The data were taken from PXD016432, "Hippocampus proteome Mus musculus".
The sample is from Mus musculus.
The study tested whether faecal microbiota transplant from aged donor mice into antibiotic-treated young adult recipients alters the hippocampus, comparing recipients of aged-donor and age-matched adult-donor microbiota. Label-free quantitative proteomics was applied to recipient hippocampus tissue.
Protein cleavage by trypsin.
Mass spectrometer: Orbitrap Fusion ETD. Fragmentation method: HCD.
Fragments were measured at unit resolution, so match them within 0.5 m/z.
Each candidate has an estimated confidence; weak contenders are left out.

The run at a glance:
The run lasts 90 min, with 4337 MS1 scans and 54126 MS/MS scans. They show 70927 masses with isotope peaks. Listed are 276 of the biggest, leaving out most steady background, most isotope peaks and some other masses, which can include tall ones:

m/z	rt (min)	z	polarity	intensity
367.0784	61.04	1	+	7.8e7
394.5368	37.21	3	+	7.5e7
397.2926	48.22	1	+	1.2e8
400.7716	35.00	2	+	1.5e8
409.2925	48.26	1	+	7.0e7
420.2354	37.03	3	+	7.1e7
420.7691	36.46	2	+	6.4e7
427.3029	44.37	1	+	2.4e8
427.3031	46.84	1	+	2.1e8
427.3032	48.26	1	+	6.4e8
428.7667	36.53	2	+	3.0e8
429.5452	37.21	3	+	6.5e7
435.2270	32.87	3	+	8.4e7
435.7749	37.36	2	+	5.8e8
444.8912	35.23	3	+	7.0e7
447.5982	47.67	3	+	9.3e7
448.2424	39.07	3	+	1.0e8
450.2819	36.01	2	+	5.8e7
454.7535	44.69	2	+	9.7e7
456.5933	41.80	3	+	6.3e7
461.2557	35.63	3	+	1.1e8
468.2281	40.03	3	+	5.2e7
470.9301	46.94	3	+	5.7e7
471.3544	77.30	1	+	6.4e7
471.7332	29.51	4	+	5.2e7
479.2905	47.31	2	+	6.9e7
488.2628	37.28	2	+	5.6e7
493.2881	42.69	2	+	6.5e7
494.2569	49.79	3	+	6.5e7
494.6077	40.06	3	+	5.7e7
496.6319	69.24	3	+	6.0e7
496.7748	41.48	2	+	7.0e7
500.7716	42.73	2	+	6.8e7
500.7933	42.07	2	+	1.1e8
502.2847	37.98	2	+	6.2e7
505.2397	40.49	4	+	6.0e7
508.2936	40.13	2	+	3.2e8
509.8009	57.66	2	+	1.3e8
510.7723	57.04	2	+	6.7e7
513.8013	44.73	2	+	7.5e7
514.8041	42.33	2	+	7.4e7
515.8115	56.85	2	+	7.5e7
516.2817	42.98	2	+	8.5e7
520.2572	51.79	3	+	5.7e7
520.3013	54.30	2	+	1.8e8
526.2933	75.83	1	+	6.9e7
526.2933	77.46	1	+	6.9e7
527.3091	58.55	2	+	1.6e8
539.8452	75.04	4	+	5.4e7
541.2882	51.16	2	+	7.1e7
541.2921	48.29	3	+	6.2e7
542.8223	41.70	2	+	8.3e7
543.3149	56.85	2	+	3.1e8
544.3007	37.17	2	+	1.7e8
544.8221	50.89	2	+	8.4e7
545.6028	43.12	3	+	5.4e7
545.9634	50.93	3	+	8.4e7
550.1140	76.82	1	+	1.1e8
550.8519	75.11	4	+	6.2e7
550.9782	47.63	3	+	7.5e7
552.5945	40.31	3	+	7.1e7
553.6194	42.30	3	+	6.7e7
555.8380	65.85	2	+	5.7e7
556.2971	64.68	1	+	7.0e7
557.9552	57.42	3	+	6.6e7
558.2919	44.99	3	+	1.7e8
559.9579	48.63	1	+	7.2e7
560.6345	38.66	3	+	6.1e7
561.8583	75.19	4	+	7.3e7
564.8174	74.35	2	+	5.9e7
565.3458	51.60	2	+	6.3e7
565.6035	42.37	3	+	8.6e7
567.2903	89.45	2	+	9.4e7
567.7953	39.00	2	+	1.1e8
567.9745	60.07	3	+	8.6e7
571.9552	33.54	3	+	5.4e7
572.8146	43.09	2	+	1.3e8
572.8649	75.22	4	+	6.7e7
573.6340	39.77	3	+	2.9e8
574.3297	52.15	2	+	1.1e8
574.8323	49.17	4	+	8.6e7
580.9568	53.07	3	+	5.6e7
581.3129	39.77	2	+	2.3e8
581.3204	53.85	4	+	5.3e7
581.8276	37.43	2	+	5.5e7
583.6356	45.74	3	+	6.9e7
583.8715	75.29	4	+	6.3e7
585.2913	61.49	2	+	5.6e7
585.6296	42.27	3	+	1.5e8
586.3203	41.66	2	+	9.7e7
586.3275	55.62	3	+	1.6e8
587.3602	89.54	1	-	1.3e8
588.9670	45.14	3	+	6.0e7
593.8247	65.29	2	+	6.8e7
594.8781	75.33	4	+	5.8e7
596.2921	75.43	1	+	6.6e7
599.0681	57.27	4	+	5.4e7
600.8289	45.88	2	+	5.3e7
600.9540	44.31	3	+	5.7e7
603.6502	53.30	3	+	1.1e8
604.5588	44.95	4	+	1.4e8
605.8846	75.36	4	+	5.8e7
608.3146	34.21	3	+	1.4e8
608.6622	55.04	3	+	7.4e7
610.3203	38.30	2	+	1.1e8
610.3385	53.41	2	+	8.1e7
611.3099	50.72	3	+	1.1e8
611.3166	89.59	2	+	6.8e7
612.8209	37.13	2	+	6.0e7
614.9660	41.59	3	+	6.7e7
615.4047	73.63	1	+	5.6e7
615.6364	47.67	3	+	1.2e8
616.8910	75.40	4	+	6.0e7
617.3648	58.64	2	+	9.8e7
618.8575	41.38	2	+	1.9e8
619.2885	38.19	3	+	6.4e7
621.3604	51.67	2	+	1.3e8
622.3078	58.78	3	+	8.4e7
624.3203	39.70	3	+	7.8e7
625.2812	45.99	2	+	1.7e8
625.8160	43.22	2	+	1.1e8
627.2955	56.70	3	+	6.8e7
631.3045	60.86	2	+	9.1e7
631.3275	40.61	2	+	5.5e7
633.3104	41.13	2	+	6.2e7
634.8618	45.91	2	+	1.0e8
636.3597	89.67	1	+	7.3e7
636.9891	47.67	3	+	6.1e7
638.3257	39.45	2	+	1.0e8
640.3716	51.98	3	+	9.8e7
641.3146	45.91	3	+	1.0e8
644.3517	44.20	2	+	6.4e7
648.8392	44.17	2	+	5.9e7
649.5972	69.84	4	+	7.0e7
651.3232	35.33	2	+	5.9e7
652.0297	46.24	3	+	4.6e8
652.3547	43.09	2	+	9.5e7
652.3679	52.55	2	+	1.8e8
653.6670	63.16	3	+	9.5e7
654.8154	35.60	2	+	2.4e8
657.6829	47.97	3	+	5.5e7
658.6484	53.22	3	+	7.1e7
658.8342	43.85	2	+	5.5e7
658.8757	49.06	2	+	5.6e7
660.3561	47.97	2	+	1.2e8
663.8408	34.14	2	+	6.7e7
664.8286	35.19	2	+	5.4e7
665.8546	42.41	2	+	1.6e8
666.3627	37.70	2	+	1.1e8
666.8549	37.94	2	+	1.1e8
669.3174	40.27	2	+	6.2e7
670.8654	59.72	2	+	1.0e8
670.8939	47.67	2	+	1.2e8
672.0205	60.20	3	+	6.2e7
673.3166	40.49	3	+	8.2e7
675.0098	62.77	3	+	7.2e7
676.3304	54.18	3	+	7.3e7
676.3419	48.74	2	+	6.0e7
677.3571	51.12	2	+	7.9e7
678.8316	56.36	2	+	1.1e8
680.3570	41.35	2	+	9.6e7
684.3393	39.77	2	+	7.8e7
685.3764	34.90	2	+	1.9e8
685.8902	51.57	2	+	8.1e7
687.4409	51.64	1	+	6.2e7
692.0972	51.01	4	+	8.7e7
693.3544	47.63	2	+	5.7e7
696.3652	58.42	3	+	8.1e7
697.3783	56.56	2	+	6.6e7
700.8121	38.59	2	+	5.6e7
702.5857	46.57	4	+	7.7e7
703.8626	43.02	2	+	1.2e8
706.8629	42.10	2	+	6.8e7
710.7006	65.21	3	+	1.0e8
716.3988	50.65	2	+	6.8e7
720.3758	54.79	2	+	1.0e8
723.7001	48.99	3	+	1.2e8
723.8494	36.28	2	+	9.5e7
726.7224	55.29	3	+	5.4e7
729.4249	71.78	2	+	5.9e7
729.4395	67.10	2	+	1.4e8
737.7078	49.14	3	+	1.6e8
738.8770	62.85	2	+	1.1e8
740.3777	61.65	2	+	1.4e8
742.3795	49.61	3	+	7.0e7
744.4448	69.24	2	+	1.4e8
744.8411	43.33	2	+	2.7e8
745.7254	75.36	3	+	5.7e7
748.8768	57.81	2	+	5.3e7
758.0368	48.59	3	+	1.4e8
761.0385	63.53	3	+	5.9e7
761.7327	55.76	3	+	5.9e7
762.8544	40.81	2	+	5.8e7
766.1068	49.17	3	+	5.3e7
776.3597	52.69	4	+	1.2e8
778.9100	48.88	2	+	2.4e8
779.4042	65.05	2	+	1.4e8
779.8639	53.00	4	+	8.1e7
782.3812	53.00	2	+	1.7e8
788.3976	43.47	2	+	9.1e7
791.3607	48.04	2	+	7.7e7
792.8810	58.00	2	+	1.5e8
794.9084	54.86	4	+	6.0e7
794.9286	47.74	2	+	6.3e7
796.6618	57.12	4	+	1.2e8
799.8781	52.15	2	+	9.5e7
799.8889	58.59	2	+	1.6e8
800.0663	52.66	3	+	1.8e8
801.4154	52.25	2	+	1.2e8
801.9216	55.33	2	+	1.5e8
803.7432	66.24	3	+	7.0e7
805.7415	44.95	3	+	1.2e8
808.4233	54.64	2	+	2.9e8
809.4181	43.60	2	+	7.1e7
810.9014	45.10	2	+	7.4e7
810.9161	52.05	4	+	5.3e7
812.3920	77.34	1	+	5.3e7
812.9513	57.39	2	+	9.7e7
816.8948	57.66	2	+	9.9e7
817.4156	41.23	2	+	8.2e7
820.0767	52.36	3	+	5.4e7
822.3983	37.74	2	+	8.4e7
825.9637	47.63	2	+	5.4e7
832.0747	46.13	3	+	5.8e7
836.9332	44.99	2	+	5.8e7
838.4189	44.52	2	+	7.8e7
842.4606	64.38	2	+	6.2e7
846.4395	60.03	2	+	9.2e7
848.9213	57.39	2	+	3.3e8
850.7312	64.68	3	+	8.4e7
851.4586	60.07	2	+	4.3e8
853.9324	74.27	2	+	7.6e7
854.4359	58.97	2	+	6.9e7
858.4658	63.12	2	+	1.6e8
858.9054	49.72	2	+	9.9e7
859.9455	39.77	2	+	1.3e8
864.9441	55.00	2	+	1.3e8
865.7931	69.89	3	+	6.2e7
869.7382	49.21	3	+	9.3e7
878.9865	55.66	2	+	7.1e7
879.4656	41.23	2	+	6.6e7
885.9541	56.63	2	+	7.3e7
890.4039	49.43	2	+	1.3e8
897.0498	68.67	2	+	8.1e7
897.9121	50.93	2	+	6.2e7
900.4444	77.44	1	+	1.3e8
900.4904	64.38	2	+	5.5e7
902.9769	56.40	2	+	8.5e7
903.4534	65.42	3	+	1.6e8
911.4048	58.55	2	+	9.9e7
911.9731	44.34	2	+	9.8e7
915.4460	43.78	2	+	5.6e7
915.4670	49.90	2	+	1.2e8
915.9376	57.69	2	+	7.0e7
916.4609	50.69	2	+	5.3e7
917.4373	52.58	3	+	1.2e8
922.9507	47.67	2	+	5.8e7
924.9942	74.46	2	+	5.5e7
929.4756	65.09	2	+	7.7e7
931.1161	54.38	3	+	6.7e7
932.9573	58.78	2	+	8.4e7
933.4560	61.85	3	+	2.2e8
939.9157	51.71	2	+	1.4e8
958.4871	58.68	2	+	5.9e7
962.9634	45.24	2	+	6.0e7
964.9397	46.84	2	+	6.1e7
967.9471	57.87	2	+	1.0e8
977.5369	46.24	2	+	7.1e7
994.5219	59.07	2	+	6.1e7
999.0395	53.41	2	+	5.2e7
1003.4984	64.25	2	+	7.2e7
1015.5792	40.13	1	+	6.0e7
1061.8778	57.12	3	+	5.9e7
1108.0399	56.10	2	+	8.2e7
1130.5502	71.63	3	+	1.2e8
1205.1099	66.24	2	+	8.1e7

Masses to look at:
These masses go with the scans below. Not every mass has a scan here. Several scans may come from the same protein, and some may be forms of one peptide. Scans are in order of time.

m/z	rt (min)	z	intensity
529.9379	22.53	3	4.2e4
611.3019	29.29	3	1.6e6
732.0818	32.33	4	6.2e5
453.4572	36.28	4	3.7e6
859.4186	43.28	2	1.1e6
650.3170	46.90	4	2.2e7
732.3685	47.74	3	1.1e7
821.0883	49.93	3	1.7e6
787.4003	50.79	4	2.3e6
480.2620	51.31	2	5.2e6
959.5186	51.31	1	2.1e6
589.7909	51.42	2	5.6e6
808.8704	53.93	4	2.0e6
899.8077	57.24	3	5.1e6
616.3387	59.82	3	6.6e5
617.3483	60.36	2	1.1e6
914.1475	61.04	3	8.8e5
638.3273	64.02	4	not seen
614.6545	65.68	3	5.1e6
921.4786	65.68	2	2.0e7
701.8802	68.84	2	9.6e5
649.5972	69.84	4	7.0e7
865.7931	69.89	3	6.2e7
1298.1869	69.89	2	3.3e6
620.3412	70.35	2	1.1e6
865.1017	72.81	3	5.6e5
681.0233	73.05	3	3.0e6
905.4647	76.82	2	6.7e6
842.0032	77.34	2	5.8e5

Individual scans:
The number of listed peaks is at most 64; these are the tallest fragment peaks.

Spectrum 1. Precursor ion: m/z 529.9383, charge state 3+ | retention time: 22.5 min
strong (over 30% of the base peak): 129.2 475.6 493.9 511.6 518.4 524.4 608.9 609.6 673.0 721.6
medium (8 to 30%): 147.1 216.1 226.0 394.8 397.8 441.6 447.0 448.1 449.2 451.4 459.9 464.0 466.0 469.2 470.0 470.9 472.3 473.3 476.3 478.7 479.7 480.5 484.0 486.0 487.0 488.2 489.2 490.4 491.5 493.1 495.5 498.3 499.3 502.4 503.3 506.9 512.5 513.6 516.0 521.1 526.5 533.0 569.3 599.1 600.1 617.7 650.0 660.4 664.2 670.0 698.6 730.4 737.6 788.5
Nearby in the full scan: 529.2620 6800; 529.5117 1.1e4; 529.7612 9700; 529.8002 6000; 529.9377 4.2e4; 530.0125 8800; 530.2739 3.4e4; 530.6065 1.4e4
What each peak is: 147.1 -> y1, 660.4 -> y5, 788.5 -> y6, 394.8 -> y6++, 516.0 -> y8++, 608.9 -> y10++, 673.0 -> y11++, 737.6 -> y12++, 721.6 -> b12++, 129.2 -> y1-H2O, 216.1 -> a2
Likeliest peptide: NEKGEIEQERIDK
ID confidence: 0.50
Competing matches: NEKGEIEQERLDK, probability 0.50
Mass alone cannot separate the I and L versions.
Protein: Plasma membrane calcium-transporting ATPase 1 (Atp2b1, G5E829) (or a close relative)

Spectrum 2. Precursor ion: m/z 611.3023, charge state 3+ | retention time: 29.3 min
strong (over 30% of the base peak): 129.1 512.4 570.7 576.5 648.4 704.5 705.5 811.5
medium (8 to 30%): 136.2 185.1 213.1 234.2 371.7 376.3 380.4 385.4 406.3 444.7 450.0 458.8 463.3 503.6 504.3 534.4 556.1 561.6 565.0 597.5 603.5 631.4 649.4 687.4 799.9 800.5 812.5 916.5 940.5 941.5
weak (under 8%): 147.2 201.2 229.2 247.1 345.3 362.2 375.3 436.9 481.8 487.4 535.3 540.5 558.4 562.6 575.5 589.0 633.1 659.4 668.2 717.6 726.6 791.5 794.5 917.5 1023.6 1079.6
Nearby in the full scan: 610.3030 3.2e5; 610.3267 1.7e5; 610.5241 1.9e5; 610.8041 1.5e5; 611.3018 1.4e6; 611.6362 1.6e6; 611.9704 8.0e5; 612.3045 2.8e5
What each peak is: -
Likeliest peptide: none found

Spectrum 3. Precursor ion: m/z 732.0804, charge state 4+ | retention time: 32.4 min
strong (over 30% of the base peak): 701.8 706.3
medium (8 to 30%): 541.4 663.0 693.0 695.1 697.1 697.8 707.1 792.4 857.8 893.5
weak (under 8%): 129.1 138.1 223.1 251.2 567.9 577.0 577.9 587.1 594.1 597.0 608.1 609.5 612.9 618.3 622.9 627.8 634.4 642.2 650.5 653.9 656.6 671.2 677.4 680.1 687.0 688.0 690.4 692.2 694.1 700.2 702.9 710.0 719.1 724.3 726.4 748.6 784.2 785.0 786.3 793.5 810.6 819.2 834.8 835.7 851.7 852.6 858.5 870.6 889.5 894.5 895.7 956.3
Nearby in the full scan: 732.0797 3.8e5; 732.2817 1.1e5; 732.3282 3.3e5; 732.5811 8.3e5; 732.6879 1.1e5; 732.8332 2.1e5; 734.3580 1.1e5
What each peak is: 634.4 -> y5, 792.4 -> y7, 893.5 -> y8, 870.6 -> y16++, 251.2 -> b2, 726.4 -> b6, 223.1 -> a2, 706.3 -> b13-H2O++ or b19-H2O+++, 793.5 -> y7 M+1, 894.5 -> y8 M+1
Likeliest peptide: HLDAC[Carbamidomethyl]ETM[Carbamidomethyl]GNATAIC[Carbamidomethyl]SDKTGTLTMNR
ID confidence: 0.65
Competing matches: other, probability 0.35
Protein: Plasma membrane calcium-transporting ATPase 1 (Atp2b1, G5E829) (or a close relative), if the peptide is right

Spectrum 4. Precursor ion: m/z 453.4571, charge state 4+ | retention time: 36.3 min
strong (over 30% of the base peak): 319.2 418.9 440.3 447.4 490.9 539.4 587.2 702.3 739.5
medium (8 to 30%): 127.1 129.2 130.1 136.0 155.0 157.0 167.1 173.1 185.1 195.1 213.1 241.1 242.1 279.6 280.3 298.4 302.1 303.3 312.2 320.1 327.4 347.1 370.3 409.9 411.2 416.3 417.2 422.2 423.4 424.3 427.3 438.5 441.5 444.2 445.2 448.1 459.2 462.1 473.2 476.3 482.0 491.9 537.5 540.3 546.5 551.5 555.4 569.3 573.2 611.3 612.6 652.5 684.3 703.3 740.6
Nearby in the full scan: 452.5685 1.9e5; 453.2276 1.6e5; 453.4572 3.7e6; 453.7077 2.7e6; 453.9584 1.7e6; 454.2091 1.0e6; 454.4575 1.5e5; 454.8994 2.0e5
What each peak is: -
Likeliest peptide: none found

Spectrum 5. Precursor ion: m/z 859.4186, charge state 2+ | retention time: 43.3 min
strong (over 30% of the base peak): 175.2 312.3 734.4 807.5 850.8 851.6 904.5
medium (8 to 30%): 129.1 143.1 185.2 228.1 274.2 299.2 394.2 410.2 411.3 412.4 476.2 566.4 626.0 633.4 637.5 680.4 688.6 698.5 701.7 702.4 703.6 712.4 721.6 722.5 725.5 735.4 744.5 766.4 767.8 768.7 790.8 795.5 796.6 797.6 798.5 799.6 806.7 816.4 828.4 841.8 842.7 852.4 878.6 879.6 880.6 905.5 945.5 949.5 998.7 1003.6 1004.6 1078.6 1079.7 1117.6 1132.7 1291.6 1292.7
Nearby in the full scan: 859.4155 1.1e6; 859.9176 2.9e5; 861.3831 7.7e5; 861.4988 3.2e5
What each peak is: 175.2 -> y1, 312.3 -> y2, 411.3 -> y3, 744.5 -> y6, 904.5 -> y7, 1003.6 -> y8, 566.4 -> y9++, 1291.6 -> y10, 795.5 -> y13++, 299.2 -> b3, 394.2 -> y3-NH3, 410.2 -> b4-NH3, 850.8 -> prec-H2O++, 905.5 -> y7 M+1, 1292.7 -> y10 M+1
Likeliest peptide: QGLQC[Carbamidomethyl]QVC[Carbamidomethyl]SFVVHR
ID confidence: 0.99
Protein: Protein kinase C gamma type (Prkcg, P63318)

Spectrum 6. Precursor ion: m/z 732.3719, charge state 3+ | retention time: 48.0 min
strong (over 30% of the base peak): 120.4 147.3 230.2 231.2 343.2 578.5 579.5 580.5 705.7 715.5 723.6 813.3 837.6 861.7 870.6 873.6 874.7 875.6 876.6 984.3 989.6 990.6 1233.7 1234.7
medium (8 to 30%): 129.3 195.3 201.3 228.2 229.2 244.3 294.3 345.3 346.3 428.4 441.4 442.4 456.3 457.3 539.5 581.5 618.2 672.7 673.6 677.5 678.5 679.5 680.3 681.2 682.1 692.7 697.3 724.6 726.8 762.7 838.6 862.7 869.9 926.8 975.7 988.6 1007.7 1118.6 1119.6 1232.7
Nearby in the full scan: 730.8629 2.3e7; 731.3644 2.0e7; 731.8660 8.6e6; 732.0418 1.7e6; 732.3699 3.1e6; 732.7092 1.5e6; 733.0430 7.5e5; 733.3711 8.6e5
What each peak is: 147.3 -> y1, 539.5 -> y5, 723.6 -> y7, 837.6 -> y8, 1007.7 -> y10, 870.6 -> y16++, 228.2 -> b3, 343.2 -> b4, 456.3 -> b5, 989.6 -> b19++, 201.3 -> y2-NH3, 975.7 -> y18-H2O++, 428.4 -> a5, 726.8 -> prec-H2O+++, 724.6 -> y7 M+1, 838.6 -> y8 M+1
Likeliest peptide: GGIDINTC[Carbamidomethyl]NQN[Deamidated]GLNALHLAAK
ID confidence: 0.50
Competing matches: GGIDINTC[Carbamidomethyl]NQNGLNALHLAAK picked at isotope +1, probability 0.15; GGIDINTC[Carbamidomethyl]N[Deamidated]QNGLNALHLAAK, probability 0.10; GGIDIN[Deamidated]TC[Carbamidomethyl]NQNGLNALHLAAK, probability 0.05
Protein: Ankyrin-2 (Ank2, Q8C8R3)

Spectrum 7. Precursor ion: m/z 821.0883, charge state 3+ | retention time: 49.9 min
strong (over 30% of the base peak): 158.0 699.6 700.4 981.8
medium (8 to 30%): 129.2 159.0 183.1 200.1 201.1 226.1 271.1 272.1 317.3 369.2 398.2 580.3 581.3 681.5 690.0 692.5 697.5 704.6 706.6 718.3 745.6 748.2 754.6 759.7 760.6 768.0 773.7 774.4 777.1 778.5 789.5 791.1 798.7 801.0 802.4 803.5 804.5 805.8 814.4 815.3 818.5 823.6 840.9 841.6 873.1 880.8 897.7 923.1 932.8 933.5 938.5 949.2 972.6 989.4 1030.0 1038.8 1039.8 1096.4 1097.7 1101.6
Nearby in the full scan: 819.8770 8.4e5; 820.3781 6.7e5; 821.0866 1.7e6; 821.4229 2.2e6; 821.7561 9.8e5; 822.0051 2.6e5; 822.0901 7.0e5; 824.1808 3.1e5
What each peak is: 317.3 -> y3, 748.2 -> y13++, 840.9 -> y15++, 897.7 -> y16++, 932.8 -> y17++, 981.8 -> y18++, 1038.8 -> y19++, 1096.4 -> y20++, 158.0 -> b1, 271.1 -> b2, 129.2 -> y1-H2O, 200.1 -> y2-H2O, 201.1 -> y2-NH3, 398.2 -> y4-H2O, 369.2 -> b3-NH3, 805.8 -> b14++ or y14++
Likeliest peptide: [Carbamyl]-NIDNPAIADIYTEHAHQVVVAK
ID confidence: 0.75
Competing matches: other, probability 0.25
Protein: WD repeat-containing protein 1 (Wdr1, O88342), if the peptide is right

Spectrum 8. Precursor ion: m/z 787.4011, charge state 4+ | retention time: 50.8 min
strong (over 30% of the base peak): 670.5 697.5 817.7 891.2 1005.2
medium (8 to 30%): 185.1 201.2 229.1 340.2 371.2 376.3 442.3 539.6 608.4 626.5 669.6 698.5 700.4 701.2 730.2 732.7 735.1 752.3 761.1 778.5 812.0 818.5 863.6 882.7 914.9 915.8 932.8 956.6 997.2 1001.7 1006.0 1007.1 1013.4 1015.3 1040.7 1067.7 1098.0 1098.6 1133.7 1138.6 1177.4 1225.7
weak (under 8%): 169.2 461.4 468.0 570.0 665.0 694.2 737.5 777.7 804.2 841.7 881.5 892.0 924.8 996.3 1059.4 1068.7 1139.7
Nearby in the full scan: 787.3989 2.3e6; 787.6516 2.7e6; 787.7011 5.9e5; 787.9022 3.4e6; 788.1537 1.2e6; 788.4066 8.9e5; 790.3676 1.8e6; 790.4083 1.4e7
What each peak is: -
Likeliest peptide: not identified

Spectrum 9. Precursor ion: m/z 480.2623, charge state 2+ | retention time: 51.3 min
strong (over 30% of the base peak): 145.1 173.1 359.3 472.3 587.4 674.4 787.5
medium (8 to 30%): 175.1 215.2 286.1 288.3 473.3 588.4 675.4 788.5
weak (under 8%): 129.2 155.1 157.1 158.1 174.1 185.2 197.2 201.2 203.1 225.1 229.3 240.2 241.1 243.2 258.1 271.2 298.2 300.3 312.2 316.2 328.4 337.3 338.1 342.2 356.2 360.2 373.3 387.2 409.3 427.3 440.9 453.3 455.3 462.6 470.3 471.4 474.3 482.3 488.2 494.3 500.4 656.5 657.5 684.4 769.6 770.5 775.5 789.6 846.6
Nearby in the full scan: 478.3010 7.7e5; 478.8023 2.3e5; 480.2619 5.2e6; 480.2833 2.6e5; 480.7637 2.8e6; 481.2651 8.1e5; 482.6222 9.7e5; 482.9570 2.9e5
What each peak is: 175.1 -> y1, 587.4 -> y5, 674.4 -> y6, 286.1 -> b3, 684.4 -> b7, 157.1 -> y1-H2O, 588.4 -> y5 M+1, 675.4 -> y6 M+1
Likeliest peptide: TSPSLTPTR
ID confidence: 0.90
Competing matches: RESQQRR, probability 0.05
The fragments do not clearly separate these candidates.
Protein: Caskin-2 (Caskin2, Q8VHK1)

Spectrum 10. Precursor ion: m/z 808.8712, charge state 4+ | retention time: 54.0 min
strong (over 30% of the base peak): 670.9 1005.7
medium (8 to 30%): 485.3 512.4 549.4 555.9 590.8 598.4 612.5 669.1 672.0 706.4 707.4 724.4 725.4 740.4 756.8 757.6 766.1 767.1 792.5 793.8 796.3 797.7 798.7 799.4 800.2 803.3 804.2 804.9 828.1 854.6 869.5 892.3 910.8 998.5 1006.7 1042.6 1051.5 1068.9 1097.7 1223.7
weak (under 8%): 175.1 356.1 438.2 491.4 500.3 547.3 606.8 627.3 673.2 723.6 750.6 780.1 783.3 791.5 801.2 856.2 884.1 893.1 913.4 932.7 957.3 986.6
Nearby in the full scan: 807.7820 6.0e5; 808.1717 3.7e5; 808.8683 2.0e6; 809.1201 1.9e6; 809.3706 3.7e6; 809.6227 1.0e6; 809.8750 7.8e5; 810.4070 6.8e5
What each peak is: -
Likeliest peptide: no peptide assigned

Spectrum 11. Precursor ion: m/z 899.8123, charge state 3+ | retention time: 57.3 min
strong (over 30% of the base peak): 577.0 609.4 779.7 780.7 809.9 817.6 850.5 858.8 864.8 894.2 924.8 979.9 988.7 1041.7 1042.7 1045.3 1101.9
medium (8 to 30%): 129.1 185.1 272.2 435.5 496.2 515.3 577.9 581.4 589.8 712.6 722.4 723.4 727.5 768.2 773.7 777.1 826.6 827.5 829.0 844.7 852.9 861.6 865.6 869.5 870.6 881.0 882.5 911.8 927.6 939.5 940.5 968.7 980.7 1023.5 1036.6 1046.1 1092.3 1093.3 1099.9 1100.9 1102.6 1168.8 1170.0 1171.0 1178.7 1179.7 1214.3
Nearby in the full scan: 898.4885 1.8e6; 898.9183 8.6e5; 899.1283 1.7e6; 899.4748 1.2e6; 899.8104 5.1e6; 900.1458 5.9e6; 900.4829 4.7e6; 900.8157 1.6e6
What each peak is: 272.2 -> y2, 515.3 -> y4, 727.5 -> y6, 826.6 -> y7, 927.6 -> y8, 1041.7 -> y9, 1178.7 -> y10, 852.9 -> y16++, 881.0 -> y17++, 924.8 -> y18++, 988.7 -> y19++, 1045.3 -> y20++, 1101.9 -> y21++, 780.7 -> y22+++, 861.6 -> y25+++, 496.2 -> b5, 609.4 -> b6, 722.4 -> b7, 850.5 -> b8, 829.0 -> b17++, 1042.7 -> b21++, 1092.3 -> b22++, 581.4 -> a6, 809.9 -> y23+++ or b24+++, 894.2 -> prec-H2O+++, 723.4 -> b7 M+1, 1179.7 -> y10 M+1
Likeliest peptide: DGVSHLIQSGGLGGLQHNTVLVGWPR
ID confidence: 0.99
Protein: Solute carrier family 12 member 5 (Slc12a5, Q91V14)

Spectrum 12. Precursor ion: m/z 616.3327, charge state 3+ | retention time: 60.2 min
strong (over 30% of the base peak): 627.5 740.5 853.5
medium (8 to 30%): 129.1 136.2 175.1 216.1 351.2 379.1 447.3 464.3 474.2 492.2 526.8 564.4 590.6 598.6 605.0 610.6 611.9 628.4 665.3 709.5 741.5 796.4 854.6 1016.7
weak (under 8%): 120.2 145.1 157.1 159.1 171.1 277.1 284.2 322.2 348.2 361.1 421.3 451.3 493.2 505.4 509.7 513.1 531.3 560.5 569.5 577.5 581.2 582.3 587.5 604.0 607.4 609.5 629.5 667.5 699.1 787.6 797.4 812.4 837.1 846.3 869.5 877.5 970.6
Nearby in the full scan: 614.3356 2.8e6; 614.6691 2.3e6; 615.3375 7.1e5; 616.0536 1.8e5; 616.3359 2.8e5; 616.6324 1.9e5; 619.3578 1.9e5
What each peak is: 175.1 -> y1, 322.2 -> y2, 451.3 -> y3, 564.4 -> y4, 665.3 -> y5, 812.4 -> y6, 869.5 -> y7, 970.6 -> y8, 796.4 -> y14++, 709.5 -> b6, 877.5 -> b8, 699.1 -> b13++, 129.1 -> a1, 610.6 -> prec-H2O+++, 120.2 -> imm F
Likeliest peptide: [Carbamyl]-LVARPEPATGFTLEFR
ID confidence: 0.85
Competing matches: other, probability 0.15
Protein: Fascin (Fscn1, Q61553)

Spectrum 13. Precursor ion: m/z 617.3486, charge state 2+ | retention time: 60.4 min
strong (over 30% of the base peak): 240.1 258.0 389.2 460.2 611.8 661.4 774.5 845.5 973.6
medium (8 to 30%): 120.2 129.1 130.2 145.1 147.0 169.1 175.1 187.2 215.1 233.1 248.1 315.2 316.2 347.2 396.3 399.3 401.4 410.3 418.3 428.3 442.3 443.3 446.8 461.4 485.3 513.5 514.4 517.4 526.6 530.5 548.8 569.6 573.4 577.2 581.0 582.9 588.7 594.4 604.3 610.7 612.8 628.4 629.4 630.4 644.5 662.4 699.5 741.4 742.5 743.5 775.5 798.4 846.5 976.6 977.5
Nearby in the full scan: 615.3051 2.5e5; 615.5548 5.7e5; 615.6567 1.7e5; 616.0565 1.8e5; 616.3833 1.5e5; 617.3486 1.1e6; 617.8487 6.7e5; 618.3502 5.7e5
What each peak is: 147.0 -> y1, 248.1 -> y2, 347.2 -> y3, 418.3 -> y4, 517.4 -> y5, 604.3 -> y6, 661.4 -> y7, 774.5 -> y8, 845.5 -> y9, 976.6 -> y10, 145.1 -> b1, 258.0 -> b2, 389.2 -> b3, 460.2 -> b4, 573.4 -> b5, 129.1 -> y1-H2O, 240.1 -> b2-H2O, 798.4 -> b8-H2O, 461.4 -> b4 M+1, 662.4 -> y7 M+1, 775.5 -> y8 M+1, 846.5 -> y9 M+1, 977.5 -> y10 M+1
Likeliest peptide: [Carbamyl]-TLMALGSVAVTK
ID confidence: 0.90
Protein: Transgelin-3 (Tagln3, Q9R1Q8)

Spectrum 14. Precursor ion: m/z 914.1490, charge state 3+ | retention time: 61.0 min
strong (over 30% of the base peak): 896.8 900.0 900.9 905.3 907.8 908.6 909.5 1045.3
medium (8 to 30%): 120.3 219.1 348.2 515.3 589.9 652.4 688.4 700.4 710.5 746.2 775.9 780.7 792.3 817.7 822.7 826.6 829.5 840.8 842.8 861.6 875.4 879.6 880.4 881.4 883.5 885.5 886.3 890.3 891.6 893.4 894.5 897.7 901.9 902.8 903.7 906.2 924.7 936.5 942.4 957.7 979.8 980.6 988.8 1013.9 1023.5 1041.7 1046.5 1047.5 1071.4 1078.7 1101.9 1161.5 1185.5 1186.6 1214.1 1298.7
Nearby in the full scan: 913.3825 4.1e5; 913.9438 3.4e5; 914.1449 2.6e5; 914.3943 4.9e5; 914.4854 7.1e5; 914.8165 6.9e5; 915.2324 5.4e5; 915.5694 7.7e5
What each peak is: -
Likeliest peptide: none found

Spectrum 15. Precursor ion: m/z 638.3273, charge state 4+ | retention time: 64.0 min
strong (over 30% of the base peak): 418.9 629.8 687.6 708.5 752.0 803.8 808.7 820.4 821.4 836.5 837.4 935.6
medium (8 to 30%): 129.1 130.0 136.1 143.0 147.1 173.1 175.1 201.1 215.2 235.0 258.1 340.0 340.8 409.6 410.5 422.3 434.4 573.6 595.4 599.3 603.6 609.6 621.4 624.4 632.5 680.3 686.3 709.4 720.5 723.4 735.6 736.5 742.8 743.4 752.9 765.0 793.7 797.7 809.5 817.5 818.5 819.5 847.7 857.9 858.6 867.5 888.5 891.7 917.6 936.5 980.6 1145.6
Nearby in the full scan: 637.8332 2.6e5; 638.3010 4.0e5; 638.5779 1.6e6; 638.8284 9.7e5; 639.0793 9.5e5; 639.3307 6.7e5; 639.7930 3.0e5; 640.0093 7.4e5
What each peak is: 147.1 -> y1, 422.3 -> y3, 680.3 -> y5, 817.5 -> y6, 888.5 -> y7, 1145.6 -> y9, 629.8 -> y10++, 687.6 -> y11++, 752.0 -> y12++, 808.7 -> y13++, 857.9 -> y14++, 803.8 -> y20+++, 143.0 -> b2, 595.4 -> b6, 708.5 -> b7, 836.5 -> b8, 418.9 -> b8++, 935.6 -> b9, 867.5 -> b16++, 129.1 -> y1-H2O, 258.1 -> y2-NH3, 917.6 -> b9-H2O, 709.4 -> b7 M+1, 936.5 -> b9 M+1
Likeliest peptide: AATTHLLQVLEDLEQAHEEFQK
ID confidence: 0.99
Protein: RasGAP-activating-like protein 1 (Rasal1, Q9Z268)

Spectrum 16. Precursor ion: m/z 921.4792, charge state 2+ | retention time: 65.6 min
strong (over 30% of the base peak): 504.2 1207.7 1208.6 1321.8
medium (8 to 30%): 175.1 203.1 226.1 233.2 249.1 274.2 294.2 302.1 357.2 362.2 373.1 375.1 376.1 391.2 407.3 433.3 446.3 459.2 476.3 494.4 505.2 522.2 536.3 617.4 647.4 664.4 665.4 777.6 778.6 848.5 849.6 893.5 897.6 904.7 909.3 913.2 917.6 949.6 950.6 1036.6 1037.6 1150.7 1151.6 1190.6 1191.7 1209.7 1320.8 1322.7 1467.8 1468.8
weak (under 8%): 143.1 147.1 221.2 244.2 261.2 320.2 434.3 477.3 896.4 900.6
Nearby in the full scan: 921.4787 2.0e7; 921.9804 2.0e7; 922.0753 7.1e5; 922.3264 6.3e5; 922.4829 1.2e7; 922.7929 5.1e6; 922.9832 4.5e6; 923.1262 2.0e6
What each peak is: 147.1 -> y1, 294.2 -> y2, 407.3 -> y3, 536.3 -> y4, 664.4 -> y5, 777.6 -> y6, 848.5 -> y7, 949.6 -> y8, 1036.6 -> y9, 1150.7 -> y10, 1207.7 -> y11, 1320.8 -> y12, 1467.8 -> y13, 203.1 -> b2, 274.2 -> b3, 375.1 -> b4, 522.2 -> b5, 893.5 -> b9, 647.4 -> y5-NH3, 1190.6 -> y11-NH3, 357.2 -> b4-H2O, 504.2 -> b5-H2O, 617.4 -> b6-H2O, 175.1 -> a2, 505.2 -> b5-H2O M+1, 665.4 -> y5 M+1, 1037.6 -> y9 M+1, 1151.6 -> y10 M+1, 1191.7 -> y11-NH3 M+1
Likeliest peptide: MAATFIGNSTAIQELFK
ID confidence: 0.99
Protein: Tubulin beta-4A chain (Tubb4a, Q9D6F9)

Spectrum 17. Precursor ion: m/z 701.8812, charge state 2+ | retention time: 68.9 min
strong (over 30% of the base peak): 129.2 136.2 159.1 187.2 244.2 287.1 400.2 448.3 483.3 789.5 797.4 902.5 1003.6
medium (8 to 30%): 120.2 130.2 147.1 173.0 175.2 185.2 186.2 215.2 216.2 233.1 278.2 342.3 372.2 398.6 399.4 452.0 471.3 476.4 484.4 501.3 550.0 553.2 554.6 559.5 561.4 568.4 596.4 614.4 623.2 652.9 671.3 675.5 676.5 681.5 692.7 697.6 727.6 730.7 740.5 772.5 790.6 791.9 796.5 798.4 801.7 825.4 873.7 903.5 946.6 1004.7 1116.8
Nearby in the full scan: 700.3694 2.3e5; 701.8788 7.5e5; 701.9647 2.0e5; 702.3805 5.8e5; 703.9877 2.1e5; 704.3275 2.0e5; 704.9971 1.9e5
What each peak is: 147.1 -> y1, 278.2 -> y2, 448.3 -> y4, 561.4 -> y5, 675.5 -> y6, 789.5 -> y7, 902.5 -> y8, 452.0 -> y8++, 1003.6 -> y9, 287.1 -> b2, 400.2 -> b3, 501.3 -> b4, 614.4 -> b5, 129.2 -> y1-H2O, 483.3 -> b4-H2O, 596.4 -> b5-H2O, 825.4 -> b7-NH3, 372.2 -> a3, 159.1 -> imm W, 484.4 -> b4-H2O M+1, 790.6 -> y7 M+1, 903.5 -> y8 M+1, 1004.7 -> y9 M+1
Likeliest peptide: [Carbamyl]-GWLTINNIGIMK
ID confidence: 0.85
Competing matches: other, probability 0.15
Protein: Dynamin-1 (Dnm1, P39053)

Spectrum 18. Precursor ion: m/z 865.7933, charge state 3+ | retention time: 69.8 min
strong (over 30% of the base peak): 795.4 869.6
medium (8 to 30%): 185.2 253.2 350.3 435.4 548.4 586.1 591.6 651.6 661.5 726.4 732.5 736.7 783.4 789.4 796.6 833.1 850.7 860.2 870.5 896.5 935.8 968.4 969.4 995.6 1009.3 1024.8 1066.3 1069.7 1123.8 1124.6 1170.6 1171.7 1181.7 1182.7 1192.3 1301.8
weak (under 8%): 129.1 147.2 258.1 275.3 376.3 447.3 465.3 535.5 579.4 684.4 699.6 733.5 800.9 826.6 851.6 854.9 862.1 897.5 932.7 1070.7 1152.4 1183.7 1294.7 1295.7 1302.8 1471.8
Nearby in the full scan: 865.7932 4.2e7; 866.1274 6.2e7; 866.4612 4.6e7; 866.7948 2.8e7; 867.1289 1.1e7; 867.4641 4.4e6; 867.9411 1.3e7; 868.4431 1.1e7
What each peak is: 147.2 -> y1, 275.3 -> y2, 376.3 -> y3, 447.3 -> y4, 548.4 -> y5, 661.5 -> y6, 732.5 -> y7, 869.6 -> y8, 435.4 -> y8++, 1069.7 -> y10, 535.5 -> y10++, 1170.6 -> y11, 586.1 -> y11++, 1301.8 -> y12, 651.6 -> y12++, 1471.8 -> y14, 736.7 -> y14++, 800.9 -> y15++, 850.7 -> y16++, 935.8 -> y18++, 1009.3 -> y19++, 1123.8 -> y21++, 1192.3 -> y22++, 795.4 -> y22+++, 833.1 -> y23+++, 350.3 -> b3, 465.3 -> b4, 579.4 -> b5, 726.4 -> b6, 783.4 -> b7, 896.5 -> b8, 995.6 -> b9, 1181.7 -> b11, 591.6 -> b11++, 1294.7 -> b12, 932.7 -> b17++, 1024.8 -> b19++, 129.1 -> y1-H2O, 258.1 -> y2-NH3, 854.9 -> b16-H2O++, 185.2 -> a2, 968.4 -> b18++ or y9, 1066.3 -> y20++ or b20-H2O++, 860.2 -> prec-H2O+++, 733.5 -> y7 M+1, 870.5 -> y8 M+1, 897.5 -> b8 M+1, 1070.7 -> y10 M+1, 1171.7 -> y11 M+1, 1182.7 -> b11 M+1, 1295.7 -> b12 M+1, 1302.8 -> y12 M+1
Likeliest peptide: VIHDNFGIVEGLMTTVHAITATQK
ID confidence: 0.99
Protein: Glyceraldehyde-3-phosphate dehydrogenase (Gapdh, P16858)

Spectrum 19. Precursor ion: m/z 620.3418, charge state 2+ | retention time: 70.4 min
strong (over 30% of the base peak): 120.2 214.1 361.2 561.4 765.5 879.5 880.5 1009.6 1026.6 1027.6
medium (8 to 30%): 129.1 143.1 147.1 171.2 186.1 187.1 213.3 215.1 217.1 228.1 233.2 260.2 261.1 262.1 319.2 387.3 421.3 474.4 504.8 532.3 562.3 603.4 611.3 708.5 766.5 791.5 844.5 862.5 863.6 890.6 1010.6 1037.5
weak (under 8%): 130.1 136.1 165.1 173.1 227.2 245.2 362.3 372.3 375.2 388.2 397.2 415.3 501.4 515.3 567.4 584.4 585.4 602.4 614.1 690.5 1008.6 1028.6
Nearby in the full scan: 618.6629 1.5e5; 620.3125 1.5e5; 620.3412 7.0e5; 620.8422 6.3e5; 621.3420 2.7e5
What each peak is: 147.1 -> y1, 260.2 -> y2, 474.4 -> y4, 561.4 -> y5, 708.5 -> y6, 765.5 -> y7, 879.5 -> y8, 1026.6 -> y9, 214.1 -> b2, 532.3 -> b5, 129.1 -> y1-H2O, 690.5 -> y6-H2O, 1008.6 -> y9-H2O, 1009.6 -> y9-NH3, 504.8 -> y9-H2O++, 515.3 -> b5-NH3, 186.1 -> a2, 361.2 -> b3 or y3, 862.5 -> y8-NH3 or b8-NH3, 611.3 -> prec-H2O++, 120.2 -> imm F, 562.3 -> y5 M+1, 766.5 -> y7 M+1, 880.5 -> y8 M+1, 1010.6 -> y9-NH3 M+1, 1027.6 -> y9 M+1
Likeliest peptide: [Carbamyl]-GIFNGFSITLK
ID confidence: 0.85
Competing matches: other, probability 0.15
Protein: Solute carrier family 25 member 3 (Slc25a3, Q8VEM8)

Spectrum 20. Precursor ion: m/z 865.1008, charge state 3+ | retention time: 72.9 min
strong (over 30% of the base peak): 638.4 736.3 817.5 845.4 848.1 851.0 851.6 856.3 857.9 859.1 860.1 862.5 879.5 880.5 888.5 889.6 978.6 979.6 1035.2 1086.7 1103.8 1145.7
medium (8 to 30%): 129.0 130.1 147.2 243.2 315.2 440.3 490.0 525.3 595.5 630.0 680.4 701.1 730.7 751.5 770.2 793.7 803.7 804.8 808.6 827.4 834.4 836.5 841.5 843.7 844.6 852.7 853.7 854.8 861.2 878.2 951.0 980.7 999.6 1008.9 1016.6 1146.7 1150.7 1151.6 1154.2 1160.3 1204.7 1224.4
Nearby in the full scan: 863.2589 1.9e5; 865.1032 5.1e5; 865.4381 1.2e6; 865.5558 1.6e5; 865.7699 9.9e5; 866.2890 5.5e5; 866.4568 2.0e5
What each peak is: 147.2 -> y1, 680.4 -> y5, 817.5 -> y6, 888.5 -> y7, 1016.6 -> y8, 1145.7 -> y9, 630.0 -> y10++, 808.6 -> y13++, 857.9 -> y14++, 1035.2 -> y17++, 1103.8 -> y18++, 736.3 -> y18+++, 1154.2 -> y19++, 1204.7 -> y20++, 803.7 -> y20+++, 827.4 -> y21+++, 525.3 -> b5, 638.4 -> b6, 751.5 -> b7, 879.5 -> b8, 440.3 -> b8++, 490.0 -> b9++, 853.7 -> b15++, 1086.7 -> b19++, 1160.3 -> b20++, 1224.4 -> b21++, 862.5 -> b8-NH3, 844.6 -> b15-H2O++, 978.6 -> b9 or y16++, 859.1 -> prec-H2O+++, 880.5 -> b8 M+1, 889.6 -> y7 M+1, 1146.7 -> y9 M+1
Likeliest peptide: [Carbamyl]-AATTHLLQVLEDLEQAHEEFQK
ID confidence: 0.40
Competing matches: other, probability 0.60
Protein: RasGAP-activating-like protein 1 (Rasal1, Q9Z268), if the peptide is right

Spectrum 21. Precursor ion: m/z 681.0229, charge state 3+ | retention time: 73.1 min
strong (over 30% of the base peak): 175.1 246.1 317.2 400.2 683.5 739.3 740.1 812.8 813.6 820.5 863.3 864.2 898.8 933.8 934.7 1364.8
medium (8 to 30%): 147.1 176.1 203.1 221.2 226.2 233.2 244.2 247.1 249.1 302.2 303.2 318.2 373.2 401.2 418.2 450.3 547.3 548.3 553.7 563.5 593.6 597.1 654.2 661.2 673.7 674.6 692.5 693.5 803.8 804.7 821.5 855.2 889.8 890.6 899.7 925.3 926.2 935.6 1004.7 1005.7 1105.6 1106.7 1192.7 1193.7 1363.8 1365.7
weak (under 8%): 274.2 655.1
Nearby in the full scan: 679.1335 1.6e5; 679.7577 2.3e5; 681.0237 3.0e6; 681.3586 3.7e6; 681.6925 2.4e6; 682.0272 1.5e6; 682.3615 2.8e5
What each peak is: 303.2 -> y2, 450.3 -> y3, 563.5 -> y4, 692.5 -> y5, 820.5 -> y6, 1004.7 -> y8, 1105.6 -> y9, 553.7 -> y9++, 1192.7 -> y10, 597.1 -> y10++, 654.2 -> y11++, 1363.8 -> y12, 739.3 -> y13++, 812.8 -> y14++, 863.3 -> y15++, 898.8 -> y16++, 175.1 -> b1, 246.1 -> b2, 317.2 -> b3, 418.2 -> b4, 400.2 -> b4-H2O, 547.3 -> b5-H2O, 274.2 -> b5-H2O++, 147.1 -> a1, 693.5 -> y5 M+1, 821.5 -> y6 M+1, 1106.7 -> y9 M+1, 1193.7 -> y10 M+1
Likeliest peptide: [Carbamyl]-MAATFIGNSTAIQELFKR
ID confidence: 0.75
Competing matches: other, probability 0.25
Protein: Tubulin beta-4A chain (Tubb4a, Q9D6F9), if the peptide is right

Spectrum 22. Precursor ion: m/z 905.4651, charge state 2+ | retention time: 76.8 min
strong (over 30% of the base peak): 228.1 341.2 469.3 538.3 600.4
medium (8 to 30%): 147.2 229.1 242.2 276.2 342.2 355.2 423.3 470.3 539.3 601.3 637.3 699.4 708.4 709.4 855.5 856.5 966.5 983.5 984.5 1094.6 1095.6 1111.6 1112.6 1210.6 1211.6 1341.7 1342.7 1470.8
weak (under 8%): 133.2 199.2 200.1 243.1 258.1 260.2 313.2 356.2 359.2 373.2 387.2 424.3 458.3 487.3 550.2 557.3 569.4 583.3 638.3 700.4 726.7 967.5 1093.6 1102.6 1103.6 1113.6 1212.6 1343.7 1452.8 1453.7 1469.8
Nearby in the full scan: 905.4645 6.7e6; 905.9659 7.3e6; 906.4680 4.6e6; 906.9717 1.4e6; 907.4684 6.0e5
What each peak is: 147.2 -> y1, 276.2 -> y2, 423.3 -> y3, 538.3 -> y4, 637.3 -> y5, 708.4 -> y6, 855.5 -> y7, 983.5 -> y8, 1111.6 -> y9, 1210.6 -> y10, 1341.7 -> y11, 1469.8 -> y12, 228.1 -> b2, 341.2 -> b3, 469.3 -> b4, 600.4 -> b5, 699.4 -> b6, 1102.6 -> b9, 258.1 -> y2-H2O, 966.5 -> y8-NH3, 1093.6 -> y9-H2O, 1094.6 -> y9-NH3, 1452.8 -> y12-NH3, 583.3 -> b5-NH3, 200.1 -> a2, 313.2 -> a3, 424.3 -> y3 M+1, 470.3 -> b4 M+1, 539.3 -> y4 M+1, 601.3 -> b5 M+1, 638.3 -> y5 M+1, 700.4 -> b6 M+1, 709.4 -> y6 M+1, 856.5 -> y7 M+1, 967.5 -> y8-NH3 M+1, 1095.6 -> y9-NH3 M+1, 1453.7 -> y12-NH3 M+1
Likeliest peptide: [Carbamyl]-ALLQMVQQFAVDFEK
ID confidence: 0.90
Protein: Dynamin-1 (Dnm1, P39053) (or a close relative)

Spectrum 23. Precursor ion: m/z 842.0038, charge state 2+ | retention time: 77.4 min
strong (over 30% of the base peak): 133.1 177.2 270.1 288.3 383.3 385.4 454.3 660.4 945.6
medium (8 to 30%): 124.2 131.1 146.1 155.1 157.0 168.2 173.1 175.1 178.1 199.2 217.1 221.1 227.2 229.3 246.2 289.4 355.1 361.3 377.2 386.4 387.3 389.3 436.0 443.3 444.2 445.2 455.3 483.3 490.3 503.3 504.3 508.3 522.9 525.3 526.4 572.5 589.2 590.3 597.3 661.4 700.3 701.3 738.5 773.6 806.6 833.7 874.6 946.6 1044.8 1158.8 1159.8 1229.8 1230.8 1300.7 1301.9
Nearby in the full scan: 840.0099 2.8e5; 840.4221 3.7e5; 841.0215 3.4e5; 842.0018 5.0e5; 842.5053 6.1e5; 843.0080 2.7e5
What each peak is: 175.1 -> y1, 246.2 -> y2, 377.2 -> y3, 490.3 -> y4, 660.4 -> y6, 773.6 -> y7, 874.6 -> y8, 945.6 -> y9, 1044.8 -> y10, 522.9 -> y10++, 1158.8 -> y11, 1229.8 -> y12, 1300.7 -> y13, 157.0 -> b1, 270.1 -> b2, 383.3 -> b3, 454.3 -> b4, 525.3 -> b5, 738.5 -> b7, 455.3 -> b4 M+1, 661.4 -> y6 M+1, 946.6 -> y9 M+1, 1159.8 -> y11 M+1, 1230.8 -> y12 M+1, 1301.9 -> y13 M+1
Likeliest peptide: [Carbamyl]-LLLAANVATLGLLMAR
ID confidence: 0.90
Protein: Neurochondrin (Ncdn, Q9Z0E0)

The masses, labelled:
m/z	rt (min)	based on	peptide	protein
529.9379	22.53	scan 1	NEKGEIEQERIDK (I or L uncertain)	Atp2b1 (or a close relative)
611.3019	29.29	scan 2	no label	-
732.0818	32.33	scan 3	HLDAC[Carbamidomethyl]ETM[Carbamidomethyl]GNATAIC[Carbamidomethyl]SDKTGTLTMNR (uncertain)	Atp2b1 (or a close relative), if the peptide is right
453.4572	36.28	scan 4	no label	-
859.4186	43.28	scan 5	QGLQC[Carbamidomethyl]QVC[Carbamidomethyl]SFVVHR	Prkcg
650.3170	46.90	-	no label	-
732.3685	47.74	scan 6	GGIDINTC[Carbamidomethyl]NQN[Deamidated]GLNALHLAAK (modification uncertain)	Ank2
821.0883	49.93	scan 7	[Carbamyl]-NIDNPAIADIYTEHAHQVVVAK (uncertain)	Wdr1, if the peptide is right
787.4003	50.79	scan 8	no label	-
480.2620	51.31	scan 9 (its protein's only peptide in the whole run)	TSPSLTPTR	Caskin2 (rests on one peptide)
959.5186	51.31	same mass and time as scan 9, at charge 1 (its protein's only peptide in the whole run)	TSPSLTPTR	Caskin2 (rests on one peptide)
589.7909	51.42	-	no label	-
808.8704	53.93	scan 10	no label	-
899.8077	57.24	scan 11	DGVSHLIQSGGLGGLQHNTVLVGWPR	Slc12a5
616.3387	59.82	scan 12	[Carbamyl]-LVARPEPATGFTLEFR	Fscn1
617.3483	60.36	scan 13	[Carbamyl]-TLMALGSVAVTK	Tagln3
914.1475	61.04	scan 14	no label	-
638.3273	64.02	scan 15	AATTHLLQVLEDLEQAHEEFQK	Rasal1
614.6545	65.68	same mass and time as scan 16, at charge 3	MAATFIGNSTAIQELFK	Tubb4a
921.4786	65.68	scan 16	MAATFIGNSTAIQELFK	Tubb4a
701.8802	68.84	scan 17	[Carbamyl]-GWLTINNIGIMK	Dnm1
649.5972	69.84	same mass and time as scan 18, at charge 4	VIHDNFGIVEGLMTTVHAITATQK	Gapdh
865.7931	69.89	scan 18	VIHDNFGIVEGLMTTVHAITATQK	Gapdh
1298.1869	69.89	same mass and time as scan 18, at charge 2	VIHDNFGIVEGLMTTVHAITATQK	Gapdh
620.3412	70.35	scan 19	[Carbamyl]-GIFNGFSITLK	Slc25a3
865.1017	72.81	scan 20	[Carbamyl]-AATTHLLQVLEDLEQAHEEFQK (only a guess)	Rasal1, if the peptide is right
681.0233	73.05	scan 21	[Carbamyl]-MAATFIGNSTAIQELFKR (uncertain)	Tubb4a, if the peptide is right
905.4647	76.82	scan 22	[Carbamyl]-ALLQMVQQFAVDFEK	Dnm1 (or a close relative)
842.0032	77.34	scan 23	[Carbamyl]-LLLAANVATLGLLMAR	Ncdn

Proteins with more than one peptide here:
- Scans 17 and 22: 2 peptides of Dynamin-1 (Dnm1, P39053). These scans cover residues 328-342 and 524-535 of its 867 residues. 1 of the peptides could also come from a close relative.